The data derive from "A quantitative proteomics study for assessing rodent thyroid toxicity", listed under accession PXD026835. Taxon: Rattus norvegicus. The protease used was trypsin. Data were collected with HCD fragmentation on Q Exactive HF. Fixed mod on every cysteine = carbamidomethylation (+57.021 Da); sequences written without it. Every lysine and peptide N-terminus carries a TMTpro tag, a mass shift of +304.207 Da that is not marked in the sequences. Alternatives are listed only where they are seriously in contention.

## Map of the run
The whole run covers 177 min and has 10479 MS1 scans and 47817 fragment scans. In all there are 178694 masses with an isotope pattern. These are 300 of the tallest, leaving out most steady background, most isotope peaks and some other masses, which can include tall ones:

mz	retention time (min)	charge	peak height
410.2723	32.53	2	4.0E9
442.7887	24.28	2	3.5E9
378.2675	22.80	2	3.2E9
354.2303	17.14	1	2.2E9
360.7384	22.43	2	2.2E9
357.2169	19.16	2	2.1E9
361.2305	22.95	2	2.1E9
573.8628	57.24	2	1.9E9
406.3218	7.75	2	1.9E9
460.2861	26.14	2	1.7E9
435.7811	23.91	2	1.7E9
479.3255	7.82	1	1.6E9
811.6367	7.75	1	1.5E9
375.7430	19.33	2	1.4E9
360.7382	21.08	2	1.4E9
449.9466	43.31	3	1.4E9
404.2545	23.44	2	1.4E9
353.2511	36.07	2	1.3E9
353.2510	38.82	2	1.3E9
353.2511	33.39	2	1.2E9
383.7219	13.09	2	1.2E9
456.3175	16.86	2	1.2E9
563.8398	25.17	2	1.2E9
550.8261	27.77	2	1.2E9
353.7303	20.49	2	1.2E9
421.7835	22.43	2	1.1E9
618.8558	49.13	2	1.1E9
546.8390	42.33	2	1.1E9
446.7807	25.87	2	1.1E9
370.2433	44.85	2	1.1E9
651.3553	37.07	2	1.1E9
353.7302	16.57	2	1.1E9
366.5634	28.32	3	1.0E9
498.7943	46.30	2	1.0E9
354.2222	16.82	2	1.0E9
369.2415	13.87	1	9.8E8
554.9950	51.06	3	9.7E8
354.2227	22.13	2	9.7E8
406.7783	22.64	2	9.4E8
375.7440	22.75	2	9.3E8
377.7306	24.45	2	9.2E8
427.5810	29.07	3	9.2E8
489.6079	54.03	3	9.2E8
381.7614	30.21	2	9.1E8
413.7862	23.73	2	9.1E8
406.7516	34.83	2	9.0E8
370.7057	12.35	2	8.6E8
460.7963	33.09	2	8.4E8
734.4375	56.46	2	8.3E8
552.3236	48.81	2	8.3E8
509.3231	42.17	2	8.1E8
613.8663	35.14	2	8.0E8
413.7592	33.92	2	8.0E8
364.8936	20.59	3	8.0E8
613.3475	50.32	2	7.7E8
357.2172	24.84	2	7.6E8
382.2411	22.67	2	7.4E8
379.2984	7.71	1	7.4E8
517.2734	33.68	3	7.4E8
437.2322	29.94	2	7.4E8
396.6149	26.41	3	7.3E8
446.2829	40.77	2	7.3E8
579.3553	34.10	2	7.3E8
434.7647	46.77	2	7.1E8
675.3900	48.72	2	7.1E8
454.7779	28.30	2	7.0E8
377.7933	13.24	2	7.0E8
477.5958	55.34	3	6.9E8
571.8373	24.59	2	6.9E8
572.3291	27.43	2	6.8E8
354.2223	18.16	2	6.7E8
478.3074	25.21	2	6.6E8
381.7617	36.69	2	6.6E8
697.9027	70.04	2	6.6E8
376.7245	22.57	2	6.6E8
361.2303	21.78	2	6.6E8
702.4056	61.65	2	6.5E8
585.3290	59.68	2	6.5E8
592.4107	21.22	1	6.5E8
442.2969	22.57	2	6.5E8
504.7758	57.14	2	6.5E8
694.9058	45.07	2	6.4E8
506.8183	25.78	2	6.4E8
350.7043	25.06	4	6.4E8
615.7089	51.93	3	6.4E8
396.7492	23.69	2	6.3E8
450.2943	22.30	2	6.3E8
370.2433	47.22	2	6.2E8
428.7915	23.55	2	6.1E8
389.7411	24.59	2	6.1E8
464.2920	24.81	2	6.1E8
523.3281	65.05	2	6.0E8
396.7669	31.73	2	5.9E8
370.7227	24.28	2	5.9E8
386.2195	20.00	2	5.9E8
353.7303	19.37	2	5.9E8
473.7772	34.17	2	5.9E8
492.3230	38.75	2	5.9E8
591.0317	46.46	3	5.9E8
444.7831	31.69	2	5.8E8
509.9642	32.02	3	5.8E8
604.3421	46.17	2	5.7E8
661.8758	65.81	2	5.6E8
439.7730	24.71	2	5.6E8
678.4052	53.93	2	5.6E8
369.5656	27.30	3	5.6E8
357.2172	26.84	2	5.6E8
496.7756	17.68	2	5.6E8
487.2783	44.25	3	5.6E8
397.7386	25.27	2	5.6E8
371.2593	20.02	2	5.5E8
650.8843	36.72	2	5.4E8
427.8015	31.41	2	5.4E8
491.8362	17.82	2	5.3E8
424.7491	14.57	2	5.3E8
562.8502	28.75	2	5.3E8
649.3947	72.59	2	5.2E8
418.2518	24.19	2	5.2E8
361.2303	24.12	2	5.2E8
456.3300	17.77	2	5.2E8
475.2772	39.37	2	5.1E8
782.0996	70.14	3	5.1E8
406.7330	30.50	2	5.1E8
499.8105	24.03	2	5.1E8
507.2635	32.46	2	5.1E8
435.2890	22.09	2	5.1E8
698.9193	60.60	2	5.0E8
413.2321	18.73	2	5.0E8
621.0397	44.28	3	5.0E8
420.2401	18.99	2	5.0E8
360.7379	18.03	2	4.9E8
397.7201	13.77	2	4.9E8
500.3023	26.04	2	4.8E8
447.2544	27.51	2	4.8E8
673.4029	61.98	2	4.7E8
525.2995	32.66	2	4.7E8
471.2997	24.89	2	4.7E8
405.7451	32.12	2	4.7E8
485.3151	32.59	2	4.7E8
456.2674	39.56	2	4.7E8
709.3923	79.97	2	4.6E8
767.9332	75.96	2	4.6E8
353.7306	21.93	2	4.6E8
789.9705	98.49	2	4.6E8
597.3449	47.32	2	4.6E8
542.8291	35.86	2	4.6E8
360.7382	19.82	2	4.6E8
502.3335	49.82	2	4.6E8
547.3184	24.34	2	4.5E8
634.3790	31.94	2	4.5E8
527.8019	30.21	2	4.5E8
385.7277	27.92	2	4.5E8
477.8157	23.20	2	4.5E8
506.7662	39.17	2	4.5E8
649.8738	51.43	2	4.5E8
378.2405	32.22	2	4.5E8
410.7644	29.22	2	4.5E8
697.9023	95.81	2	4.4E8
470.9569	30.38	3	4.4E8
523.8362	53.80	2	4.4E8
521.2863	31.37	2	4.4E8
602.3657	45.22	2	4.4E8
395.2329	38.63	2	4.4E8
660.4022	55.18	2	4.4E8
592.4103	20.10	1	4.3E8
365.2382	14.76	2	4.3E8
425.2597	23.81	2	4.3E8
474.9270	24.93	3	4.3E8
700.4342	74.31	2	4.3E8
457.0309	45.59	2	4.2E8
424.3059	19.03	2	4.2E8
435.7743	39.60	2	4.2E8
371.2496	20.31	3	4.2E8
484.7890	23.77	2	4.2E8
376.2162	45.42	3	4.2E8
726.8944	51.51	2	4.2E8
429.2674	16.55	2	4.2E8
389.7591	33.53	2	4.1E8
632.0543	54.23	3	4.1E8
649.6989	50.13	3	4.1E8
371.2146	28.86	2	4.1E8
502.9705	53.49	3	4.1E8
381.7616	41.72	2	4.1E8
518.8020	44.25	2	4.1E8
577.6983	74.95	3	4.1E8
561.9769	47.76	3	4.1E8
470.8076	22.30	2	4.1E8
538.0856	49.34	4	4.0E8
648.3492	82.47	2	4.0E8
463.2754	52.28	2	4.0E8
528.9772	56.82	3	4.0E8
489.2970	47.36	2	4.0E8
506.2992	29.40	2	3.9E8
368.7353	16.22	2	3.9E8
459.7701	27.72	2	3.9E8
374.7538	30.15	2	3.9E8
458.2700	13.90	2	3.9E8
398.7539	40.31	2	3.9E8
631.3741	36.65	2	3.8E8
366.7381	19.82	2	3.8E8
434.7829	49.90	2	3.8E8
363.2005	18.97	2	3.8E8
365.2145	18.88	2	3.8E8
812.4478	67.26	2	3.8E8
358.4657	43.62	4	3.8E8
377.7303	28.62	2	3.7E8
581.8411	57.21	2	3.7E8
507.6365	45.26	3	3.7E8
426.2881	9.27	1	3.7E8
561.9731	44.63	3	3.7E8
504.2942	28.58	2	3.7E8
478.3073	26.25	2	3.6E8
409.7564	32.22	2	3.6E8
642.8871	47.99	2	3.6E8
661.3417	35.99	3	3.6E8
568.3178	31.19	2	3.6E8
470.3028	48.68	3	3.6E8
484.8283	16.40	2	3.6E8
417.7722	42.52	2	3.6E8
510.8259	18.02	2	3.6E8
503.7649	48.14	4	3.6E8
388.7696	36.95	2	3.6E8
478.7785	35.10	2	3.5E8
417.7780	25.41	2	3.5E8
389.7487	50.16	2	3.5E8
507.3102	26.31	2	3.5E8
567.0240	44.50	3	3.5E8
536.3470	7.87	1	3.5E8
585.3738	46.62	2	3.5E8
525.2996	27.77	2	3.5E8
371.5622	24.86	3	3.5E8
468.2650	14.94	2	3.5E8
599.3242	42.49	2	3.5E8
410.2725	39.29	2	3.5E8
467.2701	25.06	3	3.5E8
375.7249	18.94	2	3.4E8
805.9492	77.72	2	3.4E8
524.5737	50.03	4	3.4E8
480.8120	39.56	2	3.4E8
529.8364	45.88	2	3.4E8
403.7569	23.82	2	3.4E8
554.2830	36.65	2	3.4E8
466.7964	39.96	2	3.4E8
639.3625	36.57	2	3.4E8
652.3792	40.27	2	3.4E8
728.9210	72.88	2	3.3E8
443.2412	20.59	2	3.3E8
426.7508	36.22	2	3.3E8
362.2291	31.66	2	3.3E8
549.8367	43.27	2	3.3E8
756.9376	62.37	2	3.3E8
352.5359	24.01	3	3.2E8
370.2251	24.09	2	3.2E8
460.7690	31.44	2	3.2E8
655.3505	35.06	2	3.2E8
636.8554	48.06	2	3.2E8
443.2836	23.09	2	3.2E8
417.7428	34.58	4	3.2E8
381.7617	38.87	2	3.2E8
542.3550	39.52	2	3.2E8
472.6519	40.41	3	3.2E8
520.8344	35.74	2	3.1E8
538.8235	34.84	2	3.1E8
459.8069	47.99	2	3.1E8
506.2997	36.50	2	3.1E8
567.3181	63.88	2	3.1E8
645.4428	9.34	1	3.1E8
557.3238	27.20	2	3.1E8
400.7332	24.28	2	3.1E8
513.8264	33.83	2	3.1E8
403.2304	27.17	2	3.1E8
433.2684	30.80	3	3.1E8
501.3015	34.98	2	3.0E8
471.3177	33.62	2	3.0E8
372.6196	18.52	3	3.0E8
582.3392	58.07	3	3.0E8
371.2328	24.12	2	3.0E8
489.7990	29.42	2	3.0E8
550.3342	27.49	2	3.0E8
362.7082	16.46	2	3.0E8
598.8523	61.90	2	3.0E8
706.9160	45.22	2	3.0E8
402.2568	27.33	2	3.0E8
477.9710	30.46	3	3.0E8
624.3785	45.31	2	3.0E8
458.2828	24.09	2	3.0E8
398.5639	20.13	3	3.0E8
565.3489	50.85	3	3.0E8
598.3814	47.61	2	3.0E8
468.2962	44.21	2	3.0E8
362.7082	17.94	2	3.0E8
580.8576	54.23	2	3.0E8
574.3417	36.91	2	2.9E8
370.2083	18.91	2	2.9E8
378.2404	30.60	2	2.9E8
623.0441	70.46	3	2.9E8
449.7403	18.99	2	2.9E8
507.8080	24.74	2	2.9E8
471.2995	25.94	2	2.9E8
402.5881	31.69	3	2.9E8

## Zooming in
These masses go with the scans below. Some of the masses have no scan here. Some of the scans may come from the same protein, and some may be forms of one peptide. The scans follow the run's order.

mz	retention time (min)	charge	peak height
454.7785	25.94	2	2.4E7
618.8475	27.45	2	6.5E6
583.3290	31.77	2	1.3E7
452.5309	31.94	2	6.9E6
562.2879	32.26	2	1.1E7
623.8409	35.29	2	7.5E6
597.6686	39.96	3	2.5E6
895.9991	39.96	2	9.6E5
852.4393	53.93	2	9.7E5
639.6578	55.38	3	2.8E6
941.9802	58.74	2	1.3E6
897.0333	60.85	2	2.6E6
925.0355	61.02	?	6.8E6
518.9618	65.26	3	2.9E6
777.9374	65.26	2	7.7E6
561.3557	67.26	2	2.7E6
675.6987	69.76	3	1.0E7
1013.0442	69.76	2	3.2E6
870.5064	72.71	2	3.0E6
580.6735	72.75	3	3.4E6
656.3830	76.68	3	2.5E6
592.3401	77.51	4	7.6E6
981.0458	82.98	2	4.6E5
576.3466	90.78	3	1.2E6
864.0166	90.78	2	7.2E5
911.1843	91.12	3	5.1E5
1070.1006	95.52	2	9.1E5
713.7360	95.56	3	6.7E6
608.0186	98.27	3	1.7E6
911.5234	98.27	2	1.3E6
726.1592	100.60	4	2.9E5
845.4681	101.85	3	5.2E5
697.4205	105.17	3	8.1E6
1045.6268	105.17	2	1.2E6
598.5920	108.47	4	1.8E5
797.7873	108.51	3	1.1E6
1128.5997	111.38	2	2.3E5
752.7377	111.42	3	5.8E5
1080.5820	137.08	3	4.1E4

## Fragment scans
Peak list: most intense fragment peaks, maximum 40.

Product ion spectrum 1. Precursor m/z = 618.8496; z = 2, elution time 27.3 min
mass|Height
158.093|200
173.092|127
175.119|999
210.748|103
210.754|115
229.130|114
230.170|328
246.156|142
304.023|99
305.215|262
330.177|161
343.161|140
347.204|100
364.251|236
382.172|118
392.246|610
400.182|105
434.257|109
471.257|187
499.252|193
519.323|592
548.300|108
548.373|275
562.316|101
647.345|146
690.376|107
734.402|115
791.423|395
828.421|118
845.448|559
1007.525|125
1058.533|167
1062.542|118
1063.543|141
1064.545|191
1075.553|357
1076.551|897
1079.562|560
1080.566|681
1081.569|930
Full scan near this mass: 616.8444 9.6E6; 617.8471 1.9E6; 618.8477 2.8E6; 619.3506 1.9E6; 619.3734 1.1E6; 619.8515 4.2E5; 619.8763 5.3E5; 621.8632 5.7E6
Fragment ions: 175.119 = y1 | 246.156 = y2 | 347.204 = y3 | 647.345 = y7 | 845.448 = y9 | 392.246 = b1 | 734.402 = b5 | 791.423 = b6 | 158.093 = y1-NH3 | 229.130 = y2-NH3 | 330.177 = y3-NH3 | 828.421 = y9-NH3 | 364.251 = a1 | 343.161 = internal PTGS | 400.182 = internal PTGSG | 499.252 = internal PTGSGV | 305.215 = cleaved tag
ID: SPTGSGVTAR [0.99]
Source protein: trans-L-3-hydroxyproline dehydratase (L3hypdh, A6HC29)

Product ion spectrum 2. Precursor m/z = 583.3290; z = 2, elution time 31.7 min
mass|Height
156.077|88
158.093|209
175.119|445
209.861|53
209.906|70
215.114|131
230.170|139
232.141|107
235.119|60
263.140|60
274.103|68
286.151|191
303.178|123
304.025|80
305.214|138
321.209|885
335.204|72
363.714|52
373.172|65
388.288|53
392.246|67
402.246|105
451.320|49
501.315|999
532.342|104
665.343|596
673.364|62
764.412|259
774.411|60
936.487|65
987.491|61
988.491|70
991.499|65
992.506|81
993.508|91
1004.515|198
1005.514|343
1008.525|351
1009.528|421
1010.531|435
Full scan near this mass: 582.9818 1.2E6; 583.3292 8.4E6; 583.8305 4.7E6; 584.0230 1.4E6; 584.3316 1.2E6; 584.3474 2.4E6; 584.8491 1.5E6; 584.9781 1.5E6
Fragment ions: 175.119 = y1 | 232.141 = y2 | 303.178 = y3 | 402.246 = y4 | 501.315 = y5 | 673.364 = y7 | 774.411 = y8 | 392.246 = b1 | 665.343 = b4 | 764.412 = b5 | 158.093 = y1-NH3 | 215.114 = y2-NH3 | 286.151 = y3-NH3 | 274.103 = internal TGD | 373.172 = internal TGDV | 305.214 = cleaved tag
ID: STGDVVAGR [0.99]
Source protein: Dipeptidyl peptidase 3 (Dpp3, O55096)

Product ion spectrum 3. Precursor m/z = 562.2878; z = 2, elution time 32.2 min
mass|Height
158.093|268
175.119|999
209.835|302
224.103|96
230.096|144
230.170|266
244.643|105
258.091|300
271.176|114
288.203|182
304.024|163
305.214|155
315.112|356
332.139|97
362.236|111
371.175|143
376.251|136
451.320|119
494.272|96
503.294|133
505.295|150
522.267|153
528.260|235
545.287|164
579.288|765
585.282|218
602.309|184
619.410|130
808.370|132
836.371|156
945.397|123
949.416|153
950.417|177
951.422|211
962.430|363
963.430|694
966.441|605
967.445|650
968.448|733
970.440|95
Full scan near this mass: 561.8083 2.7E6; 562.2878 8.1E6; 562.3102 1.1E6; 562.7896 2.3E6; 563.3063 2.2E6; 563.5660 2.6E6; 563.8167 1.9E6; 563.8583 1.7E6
Fragment ions: 175.119 = y1 | 288.203 = y2 | 545.287 = y4 | 602.309 = y5 | 362.236 = b1 | 522.267 = b2 | 579.288 = b3 | 836.371 = b5 | 158.093 = y1-NH3 | 271.176 = y2-NH3 | 528.260 = y4-NH3 | 585.282 = y5-NH3 | 494.272 = a2 | 315.112 = internal CGP | 371.175 = internal PCL | 305.214 = cleaved tag
ID: GCGPCLR [0.99]
Source protein: Thioredoxin-like protein 1 (Txnl1, Q920J4)

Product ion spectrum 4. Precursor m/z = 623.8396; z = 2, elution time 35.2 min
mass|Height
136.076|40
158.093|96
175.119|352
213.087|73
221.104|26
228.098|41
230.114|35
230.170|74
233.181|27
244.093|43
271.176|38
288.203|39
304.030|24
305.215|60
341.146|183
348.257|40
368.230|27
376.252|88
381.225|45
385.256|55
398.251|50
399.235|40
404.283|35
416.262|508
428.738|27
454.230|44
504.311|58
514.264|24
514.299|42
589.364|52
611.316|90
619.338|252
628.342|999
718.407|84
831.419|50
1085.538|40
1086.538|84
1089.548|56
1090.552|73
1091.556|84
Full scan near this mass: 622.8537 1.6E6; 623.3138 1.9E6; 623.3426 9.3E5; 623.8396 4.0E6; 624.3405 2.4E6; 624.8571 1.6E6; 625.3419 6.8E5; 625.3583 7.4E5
Fragment ions: 175.119 = y1 | 288.203 = y2 | 416.262 = y3 | 628.342 = y5 | 376.252 = b1 | 504.311 = b2 | 619.338 = b3 | 831.419 = b5 | 158.093 = y1-NH3 | 271.176 = y2-NH3 | 398.251 = y3-H2O | 399.235 = y3-NH3 | 514.264 = y4-NH3 | 611.316 = y5-NH3 | 348.257 = a1 | 213.087 = internal DP | 244.093 = internal QD | 341.146 = internal QDP | 454.230 = internal PDQL | 305.215 = cleaved tag
ID: AQDPDQLR [0.99]
Source protein: Dipeptidyl peptidase 3 (Dpp3, O55096)

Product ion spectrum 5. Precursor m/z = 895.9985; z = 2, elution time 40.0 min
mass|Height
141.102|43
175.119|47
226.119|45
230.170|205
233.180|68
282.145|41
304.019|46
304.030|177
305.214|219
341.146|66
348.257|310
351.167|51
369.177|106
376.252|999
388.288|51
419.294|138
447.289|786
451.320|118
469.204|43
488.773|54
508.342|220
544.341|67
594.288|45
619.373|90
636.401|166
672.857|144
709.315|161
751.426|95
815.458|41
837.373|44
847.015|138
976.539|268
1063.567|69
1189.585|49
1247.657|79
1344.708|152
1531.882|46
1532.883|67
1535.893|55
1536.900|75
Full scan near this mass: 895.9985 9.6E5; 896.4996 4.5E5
Fragment ions: 451.320 = y1 | 508.342 = y2 | 636.401 = y3 | 751.426 = y4 | 976.539 = y6 | 488.773 = y6(2+) | 1063.567 = y7 | 1247.657 = y9 | 1344.708 = y10 | 672.857 = y10(2+) | 376.252 = b1 | 447.289 = b2 | 544.341 = b3 | 815.458 = b6 | 619.373 = y3-NH3 | 348.257 = a1 | 419.294 = a2 | 226.119 = internal PQ | 282.145 = internal PPS | 341.146 = internal PQD | 369.177 = internal PPSS | 469.204 = internal PQDQ | 594.288 = internal PPSSPQ | 305.214 = cleaved tag
ID: AAPPSSPQDQGK [0.99]
Source protein: Transmembrane 6 superfamily member 2 (Tm6sf2, B0BNG2)

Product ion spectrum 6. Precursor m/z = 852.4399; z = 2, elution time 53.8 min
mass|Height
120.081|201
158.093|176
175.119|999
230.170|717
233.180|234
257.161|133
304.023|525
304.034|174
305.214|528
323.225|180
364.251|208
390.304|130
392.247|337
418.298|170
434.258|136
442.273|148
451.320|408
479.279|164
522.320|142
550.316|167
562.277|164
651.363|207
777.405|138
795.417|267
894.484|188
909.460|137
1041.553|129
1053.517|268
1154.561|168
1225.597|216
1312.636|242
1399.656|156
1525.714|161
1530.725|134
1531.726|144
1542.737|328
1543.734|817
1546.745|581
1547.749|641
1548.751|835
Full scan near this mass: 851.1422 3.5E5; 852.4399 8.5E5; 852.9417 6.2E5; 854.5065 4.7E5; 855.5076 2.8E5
Fragment ions: 175.119 = y1 | 562.277 = y5 | 909.460 = y8 | 1053.517 = y10 | 1154.561 = y11 | 1225.597 = y12 | 1312.636 = y13 | 392.247 = b1 | 479.279 = b2 | 550.316 = b3 | 651.363 = b4 | 795.417 = b6 | 894.484 = b7 | 1041.553 = b8 | 158.093 = y1-NH3 | 257.161 = y2-NH3 | 777.405 = b6-H2O | 364.251 = a1 | 522.320 = a3 | 120.081 = Imm-F | 305.214 = cleaved tag
ID: SSATGSVFTGCAVR [0.99]
Source protein: trans-L-3-hydroxyproline dehydratase (L3hypdh, A6HC29)

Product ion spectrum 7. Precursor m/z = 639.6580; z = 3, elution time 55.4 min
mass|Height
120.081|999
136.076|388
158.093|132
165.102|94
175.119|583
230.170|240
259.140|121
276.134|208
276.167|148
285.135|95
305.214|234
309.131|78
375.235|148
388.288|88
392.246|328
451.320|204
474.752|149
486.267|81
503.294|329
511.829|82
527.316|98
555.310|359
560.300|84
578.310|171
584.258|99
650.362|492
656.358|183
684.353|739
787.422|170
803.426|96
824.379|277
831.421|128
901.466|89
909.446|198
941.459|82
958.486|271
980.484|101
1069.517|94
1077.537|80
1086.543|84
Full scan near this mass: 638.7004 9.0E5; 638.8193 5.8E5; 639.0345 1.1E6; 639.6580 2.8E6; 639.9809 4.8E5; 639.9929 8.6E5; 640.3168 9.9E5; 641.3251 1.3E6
Fragment ions: 175.119 = y1 | 276.167 = y2 | 375.235 = y3 | 503.294 = y4 | 650.362 = y5 | 787.422 = y6 | 901.466 = y7 | 958.486 = y8 | 1086.543 = y9 | 392.246 = b1 | 555.310 = b2 | 684.353 = b3 | 831.421 = b4 | 158.093 = y1-NH3 | 259.140 = y2-NH3 | 486.267 = y4-NH3 | 1069.517 = y9-NH3 | 527.316 = a2 | 656.358 = a3 | 803.426 = a4 | 276.134 = internal FQ | 285.135 = internal HF | 309.131 = internal GNH | 120.081 = Imm-F | 136.076 = Imm-Y | 305.214 = cleaved tag
ID: SYEFQGNHFQVTR [0.99]
Source protein: Dipeptidyl peptidase 3 (Dpp3, O55096)

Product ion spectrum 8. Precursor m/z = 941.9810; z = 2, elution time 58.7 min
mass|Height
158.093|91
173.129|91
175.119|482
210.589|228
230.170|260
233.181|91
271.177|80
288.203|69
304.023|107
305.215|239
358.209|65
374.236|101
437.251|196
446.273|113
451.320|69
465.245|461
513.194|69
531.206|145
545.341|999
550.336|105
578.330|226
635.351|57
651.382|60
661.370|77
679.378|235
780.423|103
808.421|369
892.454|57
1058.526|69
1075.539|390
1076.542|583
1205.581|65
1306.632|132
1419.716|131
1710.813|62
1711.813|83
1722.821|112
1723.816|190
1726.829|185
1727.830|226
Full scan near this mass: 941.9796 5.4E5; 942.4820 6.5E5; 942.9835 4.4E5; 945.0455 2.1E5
Fragment ions: 175.119 = y1 | 288.203 = y2 | 446.273 = y4 | 545.341 = y5 | 1075.539 = y11 | 465.245 = b1 | 578.330 = b2 | 679.378 = b3 | 808.421 = b4 | 158.093 = y1-NH3 | 271.177 = y2-NH3 | 358.209 = y3-NH3 | 661.370 = b3-H2O | 1205.581 = b9-H2O | 437.251 = a1 | 550.336 = a2 | 651.382 = a3 | 780.423 = a4 | 531.206 = internal PSSGSD | 305.215 = cleaved tag
ID: CLTEPSSGSDVASIR [0.99]
Source protein: Very long-chain specific acyl-CoA dehydrogenase, mitochondrial (Acadvl, P45953)

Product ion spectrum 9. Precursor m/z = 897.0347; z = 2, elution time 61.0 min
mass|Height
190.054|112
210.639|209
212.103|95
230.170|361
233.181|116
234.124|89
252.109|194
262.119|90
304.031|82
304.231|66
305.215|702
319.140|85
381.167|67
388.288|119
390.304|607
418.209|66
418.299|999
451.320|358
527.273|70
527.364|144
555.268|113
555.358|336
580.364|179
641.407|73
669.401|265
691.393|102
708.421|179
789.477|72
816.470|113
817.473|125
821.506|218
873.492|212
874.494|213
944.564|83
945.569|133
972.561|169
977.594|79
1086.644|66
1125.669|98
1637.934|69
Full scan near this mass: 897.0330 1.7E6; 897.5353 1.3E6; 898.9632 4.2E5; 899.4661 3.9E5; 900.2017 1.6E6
Fragment ions: 451.320 = y1 | 580.364 = y2 | 708.421 = y3 | 821.506 = y4 | 977.594 = y6 | 418.299 = b1 | 555.358 = b2 | 669.401 = b3 | 816.470 = b4 | 873.492 = b5 | 972.561 = b6 | 691.393 = y3-NH3 | 390.304 = a1 | 527.364 = a2 | 641.407 = a3 | 944.564 = a6 | 234.124 = internal NF-CO | 252.109 = internal HN | 262.119 = internal NF | 319.140 = internal NFG | 418.209 = internal NFGV | 305.215 = cleaved tag | 874.494 = b5 isotope
ID: IHNFGVIQEK [0.99]
Source protein: Very long-chain specific acyl-CoA dehydrogenase, mitochondrial (Acadvl, P45953)

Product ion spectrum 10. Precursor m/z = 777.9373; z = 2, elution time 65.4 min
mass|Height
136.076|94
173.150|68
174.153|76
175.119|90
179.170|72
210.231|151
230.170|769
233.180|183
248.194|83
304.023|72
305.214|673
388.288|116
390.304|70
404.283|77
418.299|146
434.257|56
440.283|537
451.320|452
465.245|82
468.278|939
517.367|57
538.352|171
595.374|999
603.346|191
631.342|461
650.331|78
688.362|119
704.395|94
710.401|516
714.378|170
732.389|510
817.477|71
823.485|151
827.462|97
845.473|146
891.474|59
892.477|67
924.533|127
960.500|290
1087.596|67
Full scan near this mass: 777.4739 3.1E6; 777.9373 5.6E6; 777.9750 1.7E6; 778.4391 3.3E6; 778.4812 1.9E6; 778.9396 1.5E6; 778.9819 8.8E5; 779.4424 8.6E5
Fragment ions: 451.320 = y1 | 538.352 = y2 | 595.374 = y3 | 710.401 = y4 | 823.485 = y5 | 924.533 = y6 | 1087.596 = y7 | 468.278 = b1 | 631.342 = b2 | 732.389 = b3 | 845.473 = b4 | 960.500 = b5 | 714.378 = b3-H2O | 827.462 = b4-H2O | 440.283 = a1 | 603.346 = a2 | 704.395 = a3 | 817.477 = a4 | 136.076 = Imm-Y | 305.214 = cleaved tag
ID: YYTLN[+0.9840]GSK [0.99]
Source protein: Very long-chain specific acyl-CoA dehydrogenase, mitochondrial (Acadvl, P45953)

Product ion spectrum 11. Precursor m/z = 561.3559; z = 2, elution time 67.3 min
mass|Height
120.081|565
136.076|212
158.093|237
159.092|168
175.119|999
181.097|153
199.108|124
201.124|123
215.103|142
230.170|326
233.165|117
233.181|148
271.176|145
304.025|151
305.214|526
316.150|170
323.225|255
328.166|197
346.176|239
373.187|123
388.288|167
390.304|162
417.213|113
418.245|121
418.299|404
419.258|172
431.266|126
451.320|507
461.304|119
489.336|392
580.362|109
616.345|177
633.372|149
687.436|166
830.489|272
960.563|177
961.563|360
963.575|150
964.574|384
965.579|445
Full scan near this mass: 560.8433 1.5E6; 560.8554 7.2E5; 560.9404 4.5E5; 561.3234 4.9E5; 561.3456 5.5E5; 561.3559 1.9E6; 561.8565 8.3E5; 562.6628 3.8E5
Fragment ions: 175.119 = y1 | 633.372 = y5 | 418.299 = b1 | 489.336 = b2 | 687.436 = b4 | 158.093 = y1-NH3 | 271.176 = y2-NH3 | 418.245 = y3-NH3 | 616.345 = y5-NH3 | 390.304 = a1 | 328.166 = internal PTF-H2O | 346.176 = internal PTF | 417.213 = internal APTF | 120.081 = Imm-F | 305.214 = cleaved tag
ID: IAPTFIR [0.95]
Source protein: Selenoprotein O (Selenoo, B2GVA1)

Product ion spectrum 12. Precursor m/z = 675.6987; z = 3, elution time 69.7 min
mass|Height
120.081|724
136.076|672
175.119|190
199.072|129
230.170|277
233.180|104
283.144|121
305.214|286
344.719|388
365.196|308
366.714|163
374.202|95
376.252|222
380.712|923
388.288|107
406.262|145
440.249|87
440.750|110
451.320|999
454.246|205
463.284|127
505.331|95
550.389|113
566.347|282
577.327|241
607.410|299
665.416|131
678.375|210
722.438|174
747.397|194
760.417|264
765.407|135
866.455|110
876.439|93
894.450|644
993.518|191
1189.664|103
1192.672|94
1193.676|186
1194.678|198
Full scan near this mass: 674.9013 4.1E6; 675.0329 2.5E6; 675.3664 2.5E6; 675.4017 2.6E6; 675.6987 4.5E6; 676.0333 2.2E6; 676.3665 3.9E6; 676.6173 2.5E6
Fragment ions: 451.320 = y1 | 550.389 = y2 | 607.410 = y3 | 722.438 = y4 | 376.252 = b1 | 463.284 = b2 | 577.327 = b3 | 678.375 = b4 | 765.407 = b5 | 894.450 = b6 | 993.518 = b7 | 747.397 = b5-H2O | 876.439 = b6-H2O | 866.455 = a6 | 120.081 = Imm-F | 136.076 = Imm-Y | 305.214 = cleaved tag
ID: ASNTSEVYFDGVK [0.99]
Source protein: Very long-chain specific acyl-CoA dehydrogenase, mitochondrial (Acadvl, P45953)

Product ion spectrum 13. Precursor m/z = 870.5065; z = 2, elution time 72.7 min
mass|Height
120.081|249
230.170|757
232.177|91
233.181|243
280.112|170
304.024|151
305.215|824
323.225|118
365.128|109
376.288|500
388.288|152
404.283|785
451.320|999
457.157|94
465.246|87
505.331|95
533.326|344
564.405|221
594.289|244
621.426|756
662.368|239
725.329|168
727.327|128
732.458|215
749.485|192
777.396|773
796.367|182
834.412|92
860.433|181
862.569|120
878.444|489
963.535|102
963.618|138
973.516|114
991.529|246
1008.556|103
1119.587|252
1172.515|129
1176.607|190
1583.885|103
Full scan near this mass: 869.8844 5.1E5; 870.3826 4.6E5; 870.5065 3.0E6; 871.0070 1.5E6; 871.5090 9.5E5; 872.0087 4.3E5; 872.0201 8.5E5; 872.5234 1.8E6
Fragment ions: 451.320 = y1 | 564.405 = y2 | 621.426 = y3 | 749.485 = y4 | 862.569 = y5 | 963.618 = y6 | 404.283 = b1 | 533.326 = b2 | 662.368 = b3 | 777.396 = b4 | 878.444 = b5 | 991.529 = b6 | 1119.587 = b7 | 1176.607 = b8 | 732.458 = y4-NH3 | 860.433 = b5-H2O | 973.516 = b6-H2O | 376.288 = a1 | 505.331 = a2 | 963.535 = a6 | 305.215 = cleaved tag
ID: VEEDTLQGLK [0.99]
Source protein: Very long-chain specific acyl-CoA dehydrogenase, mitochondrial (Acadvl, P45953)

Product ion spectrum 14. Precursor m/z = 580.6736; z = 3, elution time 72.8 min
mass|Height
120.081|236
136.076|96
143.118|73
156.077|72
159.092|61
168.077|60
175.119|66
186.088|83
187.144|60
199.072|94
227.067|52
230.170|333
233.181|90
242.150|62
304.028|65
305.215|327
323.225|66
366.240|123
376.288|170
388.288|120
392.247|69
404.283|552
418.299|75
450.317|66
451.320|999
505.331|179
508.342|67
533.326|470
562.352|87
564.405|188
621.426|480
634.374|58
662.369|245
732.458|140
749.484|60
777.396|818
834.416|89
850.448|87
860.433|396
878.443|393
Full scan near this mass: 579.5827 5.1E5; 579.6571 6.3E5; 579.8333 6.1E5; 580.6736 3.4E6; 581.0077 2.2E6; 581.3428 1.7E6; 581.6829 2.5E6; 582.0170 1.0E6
Same neutral mass as scan 13, in a different charge state and at about the same time. The peaks in common include that scan's b2, b3, b4, b5, y1, y2, y3 and y4.
Fragment ions: 451.320 = y1 | 564.405 = y2 | 621.426 = y3 | 749.484 = y4 | 404.283 = b1 | 533.326 = b2 | 662.369 = b3 | 777.396 = b4 | 878.443 = b5 | 732.458 = y4-NH3 | 860.433 = b5-H2O | 376.288 = a1 | 505.331 = a2 | 634.374 = a3 | 850.448 = a5 | 186.088 = internal QG | 242.150 = internal LQ | 305.215 = cleaved tag
ID: VEEDTLQGLK [0.99]
Source protein: Very long-chain specific acyl-CoA dehydrogenase, mitochondrial (Acadvl, P45953)

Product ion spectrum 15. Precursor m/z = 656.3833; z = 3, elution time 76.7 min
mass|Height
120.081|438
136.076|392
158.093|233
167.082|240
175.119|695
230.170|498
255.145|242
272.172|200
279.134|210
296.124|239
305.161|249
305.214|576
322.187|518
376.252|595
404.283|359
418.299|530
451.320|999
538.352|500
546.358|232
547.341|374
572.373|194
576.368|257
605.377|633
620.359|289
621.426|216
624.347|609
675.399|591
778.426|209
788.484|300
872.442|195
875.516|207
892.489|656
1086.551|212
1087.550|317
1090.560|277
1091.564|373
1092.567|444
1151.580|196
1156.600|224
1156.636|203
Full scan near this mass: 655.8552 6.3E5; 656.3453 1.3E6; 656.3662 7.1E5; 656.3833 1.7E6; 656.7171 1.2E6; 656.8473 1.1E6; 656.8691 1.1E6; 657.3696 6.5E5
Fragment ions: 451.320 = y1 | 538.352 = y2 | 418.299 = b1 | 547.341 = b2 | 675.399 = b3 | 788.484 = b4 | 875.516 = b5 | 305.214 = cleaved tag
ID: LEQLSPSELQSK [0.90]
Source protein: Selenoprotein O (Selenoo, B2GVA1)

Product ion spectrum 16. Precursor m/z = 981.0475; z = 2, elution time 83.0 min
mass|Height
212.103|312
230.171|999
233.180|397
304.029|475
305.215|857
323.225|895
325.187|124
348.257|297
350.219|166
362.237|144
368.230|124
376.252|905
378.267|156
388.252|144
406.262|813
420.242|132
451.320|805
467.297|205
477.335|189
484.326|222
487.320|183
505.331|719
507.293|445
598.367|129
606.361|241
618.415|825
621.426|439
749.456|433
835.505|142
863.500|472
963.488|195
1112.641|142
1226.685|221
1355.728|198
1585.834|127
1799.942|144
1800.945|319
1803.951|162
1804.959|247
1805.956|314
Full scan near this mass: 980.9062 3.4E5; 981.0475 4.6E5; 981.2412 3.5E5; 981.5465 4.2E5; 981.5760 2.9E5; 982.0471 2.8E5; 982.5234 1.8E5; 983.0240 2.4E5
Fragment ions: 484.326 = y4 | 598.367 = y5 | 1112.641 = y11 | 1226.685 = y12 | 1355.728 = y13 | 1585.834 = y15 | 376.252 = b1 | 507.293 = b2 | 606.361 = b3 | 963.488 = b7 | 467.297 = y4-NH3 | 348.257 = a1 | 325.187 = internal NPL | 305.215 = cleaved tag
ID: AMVENGGLVTSNPLRV [0.99]
Source protein: Very long-chain specific acyl-CoA dehydrogenase, mitochondrial (Acadvl, P45953)

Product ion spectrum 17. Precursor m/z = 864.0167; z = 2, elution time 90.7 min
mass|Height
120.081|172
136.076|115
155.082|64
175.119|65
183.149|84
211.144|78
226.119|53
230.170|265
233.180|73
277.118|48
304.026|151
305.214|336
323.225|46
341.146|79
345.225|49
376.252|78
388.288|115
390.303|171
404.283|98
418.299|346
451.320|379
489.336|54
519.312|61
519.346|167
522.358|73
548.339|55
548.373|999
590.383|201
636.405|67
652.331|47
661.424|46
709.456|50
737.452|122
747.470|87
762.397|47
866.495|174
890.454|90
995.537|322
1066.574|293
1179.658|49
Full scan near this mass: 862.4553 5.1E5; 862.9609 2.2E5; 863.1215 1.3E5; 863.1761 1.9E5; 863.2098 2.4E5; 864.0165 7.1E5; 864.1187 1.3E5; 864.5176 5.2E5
Fragment ions: 451.320 = y1 | 548.373 = y2 | 418.299 = b1 | 519.346 = b2 | 590.383 = b3 | 737.452 = b4 | 866.495 = b5 | 995.537 = b6 | 1066.574 = b7 | 1179.658 = b8 | 390.303 = a1 | 709.456 = a4 | 183.149 = internal IP-CO | 211.144 = internal IP | 277.118 = internal FE | 120.081 = Imm-F | 305.214 = cleaved tag
ID: LTAFEEAIPK [0.99]
Source protein: Aspartyl aminopeptidase (Dnpep, A6JW17)

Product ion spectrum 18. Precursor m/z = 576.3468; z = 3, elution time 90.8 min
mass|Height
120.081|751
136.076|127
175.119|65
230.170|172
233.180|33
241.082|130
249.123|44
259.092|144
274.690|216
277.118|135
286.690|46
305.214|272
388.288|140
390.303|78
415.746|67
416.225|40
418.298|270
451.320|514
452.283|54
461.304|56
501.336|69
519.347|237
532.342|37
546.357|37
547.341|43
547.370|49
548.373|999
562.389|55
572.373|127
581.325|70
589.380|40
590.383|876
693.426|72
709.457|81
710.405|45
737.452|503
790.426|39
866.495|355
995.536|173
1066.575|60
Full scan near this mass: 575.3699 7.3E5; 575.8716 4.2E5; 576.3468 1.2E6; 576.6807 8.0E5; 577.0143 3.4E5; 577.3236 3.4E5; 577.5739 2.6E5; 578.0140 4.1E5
Same neutral mass as scan 17, at another charge and at about the same time. Recurring here: scan 17's b2, b3, b4, b5, b6, b7, y1 and y2.
Fragment ions: 451.320 = y1 | 548.373 = y2 | 274.690 = y2(2+) | 418.298 = b1 | 519.347 = b2 | 590.383 = b3 | 737.452 = b4 | 866.495 = b5 | 995.536 = b6 | 1066.575 = b7 | 501.336 = b2-H2O | 572.373 = b3-H2O | 390.303 = a1 | 562.389 = a3 | 709.457 = a4 | 241.082 = internal EE-H2O | 249.123 = internal FE-CO | 259.092 = internal EE | 277.118 = internal FE | 120.081 = Imm-F | 305.214 = cleaved tag
ID: LTAFEEAIPK [0.99]
Source protein: Aspartyl aminopeptidase (Dnpep, A6JW17)

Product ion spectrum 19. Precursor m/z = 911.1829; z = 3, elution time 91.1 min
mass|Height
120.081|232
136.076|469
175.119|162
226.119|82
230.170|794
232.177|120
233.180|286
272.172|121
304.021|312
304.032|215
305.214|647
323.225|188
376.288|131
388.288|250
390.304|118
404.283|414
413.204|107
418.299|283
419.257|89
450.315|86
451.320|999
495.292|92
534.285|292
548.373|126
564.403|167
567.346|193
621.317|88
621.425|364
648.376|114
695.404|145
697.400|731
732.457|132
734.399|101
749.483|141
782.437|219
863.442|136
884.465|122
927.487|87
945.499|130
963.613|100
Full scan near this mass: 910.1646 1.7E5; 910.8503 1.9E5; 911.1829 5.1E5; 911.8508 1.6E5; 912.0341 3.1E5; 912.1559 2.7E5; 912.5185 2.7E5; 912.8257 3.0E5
Fragment ions: 451.320 = y1 | 564.403 = y2 | 621.425 = y3 | 749.483 = y4 | 963.613 = y6 | 419.257 = b1 | 534.285 = b2 | 621.317 = b3 | 734.399 = b4 | 863.442 = b5 | 648.376 = b6(2+) | 884.465 = b10(2+) | 732.457 = y4-NH3 | 305.214 = cleaved tag
ID: NDSLEKVEEDTLQGLK via the M+1 peak [0.99]
Source protein: Very long-chain specific acyl-CoA dehydrogenase, mitochondrial (Acadvl, P45953)

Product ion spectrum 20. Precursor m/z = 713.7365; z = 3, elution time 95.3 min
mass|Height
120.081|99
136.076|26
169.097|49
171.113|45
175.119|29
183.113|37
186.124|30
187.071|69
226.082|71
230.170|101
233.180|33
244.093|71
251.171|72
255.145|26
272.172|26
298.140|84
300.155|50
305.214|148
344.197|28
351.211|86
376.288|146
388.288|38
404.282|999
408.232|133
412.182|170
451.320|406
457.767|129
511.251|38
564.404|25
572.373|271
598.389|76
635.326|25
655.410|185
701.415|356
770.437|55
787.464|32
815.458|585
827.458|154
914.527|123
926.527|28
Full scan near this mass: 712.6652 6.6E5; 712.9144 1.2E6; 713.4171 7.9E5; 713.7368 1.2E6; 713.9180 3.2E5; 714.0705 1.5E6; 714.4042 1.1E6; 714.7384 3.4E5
Fragment ions: 451.320 = y1 | 598.389 = y2 | 655.410 = y3 | 770.437 = y4 | 827.458 = y5 | 926.527 = y6 | 404.282 = b1 | 572.373 = b3 | 701.415 = b4 | 815.458 = b5 | 914.527 = b6 | 376.288 = a1 | 787.464 = a5 | 169.097 = internal PA | 171.113 = internal LG | 187.071 = internal GE | 226.082 = internal EN-H2O | 244.093 = internal EN | 298.140 = internal PAE | 300.155 = internal LGE | 412.182 = internal PAEN | 511.251 = internal PAENV | 120.081 = Imm-F | 305.214 = cleaved tag
ID: VPAENVLGEVGDGFK [0.99]
Source protein: Very long-chain specific acyl-CoA dehydrogenase, mitochondrial (Acadvl, P45953)

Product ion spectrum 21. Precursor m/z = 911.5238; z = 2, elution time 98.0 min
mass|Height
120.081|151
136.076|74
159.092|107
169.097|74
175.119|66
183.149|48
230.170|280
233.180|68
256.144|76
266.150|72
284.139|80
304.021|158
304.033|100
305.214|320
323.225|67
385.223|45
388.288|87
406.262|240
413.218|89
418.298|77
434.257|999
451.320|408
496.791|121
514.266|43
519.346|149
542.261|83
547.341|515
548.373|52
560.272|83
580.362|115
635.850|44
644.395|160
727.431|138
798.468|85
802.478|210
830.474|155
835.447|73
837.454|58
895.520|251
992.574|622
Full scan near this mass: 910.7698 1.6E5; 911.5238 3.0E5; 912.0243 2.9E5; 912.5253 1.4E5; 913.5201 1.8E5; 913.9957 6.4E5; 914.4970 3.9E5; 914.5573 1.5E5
Fragment ions: 451.320 = y1 | 580.362 = y2 | 727.431 = y3 | 798.468 = y4 | 895.520 = y5 | 992.574 = y6 | 496.791 = y6(2+) | 434.257 = b1 | 547.341 = b2 | 644.395 = b3 | 830.474 = b4 | 406.262 = a1 | 519.346 = a2 | 802.478 = a4 | 169.097 = internal PA | 256.144 = internal PW-CO | 266.150 = internal PPA | 284.139 = internal PW | 413.218 = internal PPAF | 542.261 = internal PPAFE | 120.081 = Imm-F | 159.092 = Imm-W | 305.214 = cleaved tag
ID: ELPWPPAFEK [0.99]
Source protein: Dipeptidyl peptidase 3 (Dpp3, O55096)

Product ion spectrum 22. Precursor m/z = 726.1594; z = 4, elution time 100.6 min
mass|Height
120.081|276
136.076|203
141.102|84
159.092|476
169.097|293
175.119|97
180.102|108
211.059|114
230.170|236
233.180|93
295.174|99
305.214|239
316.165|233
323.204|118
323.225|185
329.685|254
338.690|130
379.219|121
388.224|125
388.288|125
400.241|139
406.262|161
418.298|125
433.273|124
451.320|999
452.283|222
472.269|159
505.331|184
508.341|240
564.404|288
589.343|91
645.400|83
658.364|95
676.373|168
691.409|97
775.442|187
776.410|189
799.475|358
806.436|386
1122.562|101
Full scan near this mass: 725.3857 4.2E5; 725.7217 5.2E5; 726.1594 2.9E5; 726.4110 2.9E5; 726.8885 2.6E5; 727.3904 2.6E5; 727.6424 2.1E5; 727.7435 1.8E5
Fragment ions: 451.320 = y1 | 508.341 = y2 | 645.400 = y3 | 323.204 = y3(2+) | 799.475 = y5 | 400.241 = y5(2+) | 452.283 = b1 | 589.343 = b2 | 295.174 = b2(2+) | 676.373 = b3 | 338.690 = b3(2+) | 775.442 = b4 | 388.224 = b4(2+) | 472.269 = b6(2+) | 658.364 = b3-H2O | 329.685 = b3-H2O(2+) | 379.219 = b4-H2O(2+) | 141.102 = internal PA-CO | 169.097 = internal PA | 316.165 = internal PAF | 120.081 = Imm-F | 305.214 = cleaved tag
ID: FHSVPAFVLASDLTVDVPGHGK [0.90]
Source protein: trans-L-3-hydroxyproline dehydratase (L3hypdh, A6HC29)

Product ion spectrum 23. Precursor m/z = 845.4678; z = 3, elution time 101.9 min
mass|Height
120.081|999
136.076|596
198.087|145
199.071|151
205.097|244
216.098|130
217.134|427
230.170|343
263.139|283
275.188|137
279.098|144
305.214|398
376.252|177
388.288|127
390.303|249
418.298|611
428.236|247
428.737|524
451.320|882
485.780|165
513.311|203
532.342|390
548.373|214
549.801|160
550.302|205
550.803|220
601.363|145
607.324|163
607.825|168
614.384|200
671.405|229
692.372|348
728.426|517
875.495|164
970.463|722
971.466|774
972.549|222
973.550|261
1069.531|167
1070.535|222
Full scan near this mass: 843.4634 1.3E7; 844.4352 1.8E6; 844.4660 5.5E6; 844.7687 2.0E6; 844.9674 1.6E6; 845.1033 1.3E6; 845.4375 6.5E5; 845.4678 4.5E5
Fragment ions: 451.320 = y1 | 614.384 = y2 | 728.426 = y3 | 875.495 = y4 | 513.311 = b2 | 120.081 = Imm-F | 136.076 = Imm-Y | 305.214 = cleaved tag
ID: HAFPLSNGQALFAFNYK via the M+1 peak [0.75]; else anything else [0.25]
Source protein: phosphatidylinositol-3,5-bisphosphate 3-phosphatase (Mtmr1, A0A8I5Y1D5), if the peptide is right

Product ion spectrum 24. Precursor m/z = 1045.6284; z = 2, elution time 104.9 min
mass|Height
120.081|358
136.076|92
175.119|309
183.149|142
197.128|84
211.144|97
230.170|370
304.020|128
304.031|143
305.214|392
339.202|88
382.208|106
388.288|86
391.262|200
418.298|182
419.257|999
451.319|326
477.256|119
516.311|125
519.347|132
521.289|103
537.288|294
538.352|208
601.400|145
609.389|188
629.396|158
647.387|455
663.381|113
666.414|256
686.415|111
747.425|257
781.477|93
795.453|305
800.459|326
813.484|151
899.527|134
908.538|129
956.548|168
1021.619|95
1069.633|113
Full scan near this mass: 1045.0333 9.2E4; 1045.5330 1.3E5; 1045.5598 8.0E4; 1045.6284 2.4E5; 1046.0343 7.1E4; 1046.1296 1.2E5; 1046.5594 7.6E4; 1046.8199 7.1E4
Fragment ions: 451.319 = y1 | 538.352 = y2 | 609.389 = y3 | 795.453 = y5 | 908.538 = y6 | 1021.619 = y7 | 419.257 = b1 | 516.311 = b2 | 629.396 = b3 | 686.415 = b4 | 800.459 = b5 | 899.527 = b6 | 956.548 = b7 | 1069.633 = b8 | 391.262 = a1 | 601.400 = a3 | 183.149 = internal PL-CO | 211.144 = internal PL | 382.208 = internal PLGN | 305.214 = cleaved tag
ID: NPLGNVGLLIGEASK [0.99]
Source protein: Very long-chain specific acyl-CoA dehydrogenase, mitochondrial (Acadvl, P45953)

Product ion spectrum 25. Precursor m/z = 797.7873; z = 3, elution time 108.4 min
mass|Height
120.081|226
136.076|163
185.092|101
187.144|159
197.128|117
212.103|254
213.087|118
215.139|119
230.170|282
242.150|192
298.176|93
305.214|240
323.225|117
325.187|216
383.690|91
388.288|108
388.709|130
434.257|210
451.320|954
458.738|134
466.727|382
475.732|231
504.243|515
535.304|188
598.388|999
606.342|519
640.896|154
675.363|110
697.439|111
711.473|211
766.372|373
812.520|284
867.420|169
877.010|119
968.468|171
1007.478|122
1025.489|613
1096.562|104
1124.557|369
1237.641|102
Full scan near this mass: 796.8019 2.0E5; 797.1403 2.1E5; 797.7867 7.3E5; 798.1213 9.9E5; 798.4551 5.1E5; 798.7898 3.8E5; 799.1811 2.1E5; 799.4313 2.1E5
Fragment ions: 451.320 = y1 | 598.388 = y2 | 711.473 = y3 | 812.520 = y4 | 434.257 = b1 | 535.304 = b2 | 606.342 = b3 | 766.372 = b4 | 867.420 = b5 | 968.468 = b6 | 1025.489 = b7 | 1124.557 = b8 | 1237.641 = b9 | 1007.478 = b7-H2O | 1096.562 = a8 | 187.144 = internal TL-CO | 197.128 = internal TL-H2O | 215.139 = internal TL | 242.150 = internal LQ | 120.081 = Imm-F | 305.214 = cleaved tag
ID: ETACTTGVLQTLTLFK [0.99]
Source protein: Aspartyl aminopeptidase (Dnpep, A6JW17)

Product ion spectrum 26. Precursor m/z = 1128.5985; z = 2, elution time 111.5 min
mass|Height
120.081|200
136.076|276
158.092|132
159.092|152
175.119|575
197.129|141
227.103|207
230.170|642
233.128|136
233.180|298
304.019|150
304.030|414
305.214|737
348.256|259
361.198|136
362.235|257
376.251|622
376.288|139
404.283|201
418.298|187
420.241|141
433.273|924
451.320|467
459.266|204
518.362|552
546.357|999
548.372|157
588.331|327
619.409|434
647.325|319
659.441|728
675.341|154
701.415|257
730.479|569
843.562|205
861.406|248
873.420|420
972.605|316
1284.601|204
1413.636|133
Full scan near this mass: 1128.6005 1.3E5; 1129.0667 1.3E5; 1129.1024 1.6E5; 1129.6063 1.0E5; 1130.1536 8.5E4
Fragment ions: 175.119 = y1 | 361.198 = y2 | 647.325 = y5 | 873.420 = y7 | 1284.601 = y10 | 1413.636 = y11 | 376.251 = b1 | 433.273 = b2 | 546.357 = b3 | 659.441 = b4 | 730.479 = b5 | 843.562 = b6 | 972.605 = b7 | 158.092 = y1-NH3 | 348.256 = a1 | 518.362 = a3 | 227.103 = internal PE | 120.081 = Imm-F | 136.076 = Imm-Y | 159.092 = Imm-W | 305.214 = cleaved tag
ID: AGLLALEFYTPETANWR [0.99]
Source protein: Dipeptidyl peptidase 3 (Dpp3, O55096)

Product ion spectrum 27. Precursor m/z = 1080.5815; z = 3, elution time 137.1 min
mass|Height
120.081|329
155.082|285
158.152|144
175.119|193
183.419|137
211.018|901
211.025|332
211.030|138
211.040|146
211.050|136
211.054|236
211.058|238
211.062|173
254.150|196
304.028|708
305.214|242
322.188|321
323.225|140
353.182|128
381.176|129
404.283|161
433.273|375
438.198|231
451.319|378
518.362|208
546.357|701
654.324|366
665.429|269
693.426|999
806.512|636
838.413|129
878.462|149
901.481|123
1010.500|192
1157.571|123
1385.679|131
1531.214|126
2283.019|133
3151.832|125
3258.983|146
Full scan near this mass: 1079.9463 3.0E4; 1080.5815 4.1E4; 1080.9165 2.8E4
Fragment ions: none made
ID: no confident match

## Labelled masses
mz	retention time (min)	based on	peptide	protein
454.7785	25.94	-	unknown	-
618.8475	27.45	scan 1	SPTGSGVTAR	L3hypdh
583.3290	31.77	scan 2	STGDVVAGR	Dpp3
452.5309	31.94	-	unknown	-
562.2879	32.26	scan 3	GCGPCLR	Txnl1
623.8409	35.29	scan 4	AQDPDQLR	Dpp3
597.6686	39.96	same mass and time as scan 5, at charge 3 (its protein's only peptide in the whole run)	AAPPSSPQDQGK	Tm6sf2 (rests on one peptide)
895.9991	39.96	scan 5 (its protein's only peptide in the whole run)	AAPPSSPQDQGK	Tm6sf2 (rests on one peptide)
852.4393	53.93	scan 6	SSATGSVFTGCAVR	L3hypdh
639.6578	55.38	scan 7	SYEFQGNHFQVTR	Dpp3
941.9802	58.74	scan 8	CLTEPSSGSDVASIR	Acadvl
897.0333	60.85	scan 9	IHNFGVIQEK	Acadvl
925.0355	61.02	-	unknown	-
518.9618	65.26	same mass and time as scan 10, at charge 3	YYTLN[+0.9840]GSK	Acadvl
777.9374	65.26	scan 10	YYTLN[+0.9840]GSK	Acadvl
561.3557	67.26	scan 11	IAPTFIR	Selenoo
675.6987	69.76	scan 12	ASNTSEVYFDGVK	Acadvl
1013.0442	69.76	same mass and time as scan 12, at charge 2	ASNTSEVYFDGVK	Acadvl
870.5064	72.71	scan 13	VEEDTLQGLK	Acadvl
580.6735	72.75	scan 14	VEEDTLQGLK	Acadvl
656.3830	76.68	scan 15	LEQLSPSELQSK	Selenoo
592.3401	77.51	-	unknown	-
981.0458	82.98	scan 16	AMVENGGLVTSNPLRV	Acadvl
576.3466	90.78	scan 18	LTAFEEAIPK	Dnpep
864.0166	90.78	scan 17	LTAFEEAIPK	Dnpep
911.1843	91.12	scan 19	NDSLEKVEEDTLQGLK via the M+1 peak	Acadvl
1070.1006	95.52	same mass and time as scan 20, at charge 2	VPAENVLGEVGDGFK	Acadvl
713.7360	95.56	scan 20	VPAENVLGEVGDGFK	Acadvl
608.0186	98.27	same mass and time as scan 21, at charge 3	ELPWPPAFEK	Dpp3
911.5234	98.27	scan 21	ELPWPPAFEK	Dpp3
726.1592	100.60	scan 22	FHSVPAFVLASDLTVDVPGHGK	L3hypdh
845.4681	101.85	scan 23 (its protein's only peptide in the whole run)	HAFPLSNGQALFAFNYK via the M+1 peak (uncertain)	Mtmr1, if the peptide is right (rests on one peptide)
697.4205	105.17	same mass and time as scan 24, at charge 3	NPLGNVGLLIGEASK	Acadvl
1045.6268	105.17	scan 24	NPLGNVGLLIGEASK	Acadvl
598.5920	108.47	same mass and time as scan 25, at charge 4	ETACTTGVLQTLTLFK	Dnpep
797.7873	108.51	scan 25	ETACTTGVLQTLTLFK	Dnpep
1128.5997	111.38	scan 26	AGLLALEFYTPETANWR	Dpp3
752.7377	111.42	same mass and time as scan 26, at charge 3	AGLLALEFYTPETANWR	Dpp3
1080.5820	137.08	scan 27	unknown	-

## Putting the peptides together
- Scans 1, 6 and 22: 3 peptides of trans-L-3-hydroxyproline dehydratase (L3hypdh, A6HC29). These scans cover residues 159-180, 271-280 and 300-313 of its 354 residues.
- Scans 2, 4, 7, 21 and 26: 5 peptides of Dipeptidyl peptidase 3 (Dpp3, O55096). These scans cover residues 69-76, 236-248, 356-365, 549-565 and 630-638 of its 738 residues.
- Scans 8, 9, 10, 12, 13, 14, 16, 19, 20 and 24: 9 peptides of Very long-chain specific acyl-CoA dehydrogenase, mitochondrial (Acadvl, P45953). These scans cover residues 122-137, 215-229, 240-247, 304-331, 373-382, 493-507 and 640-655 of its 655 residues.
- Scans 11 and 15: 2 peptides of Selenoprotein O (Selenoo, B2GVA1). These scans cover residues 248-254 and 539-550 of its 666 residues.
- Scans 17, 18 and 25: 2 peptides of Aspartyl aminopeptidase (Dnpep, A6JW17). These scans cover residues 335-344 and 449-464 of its 480 residues.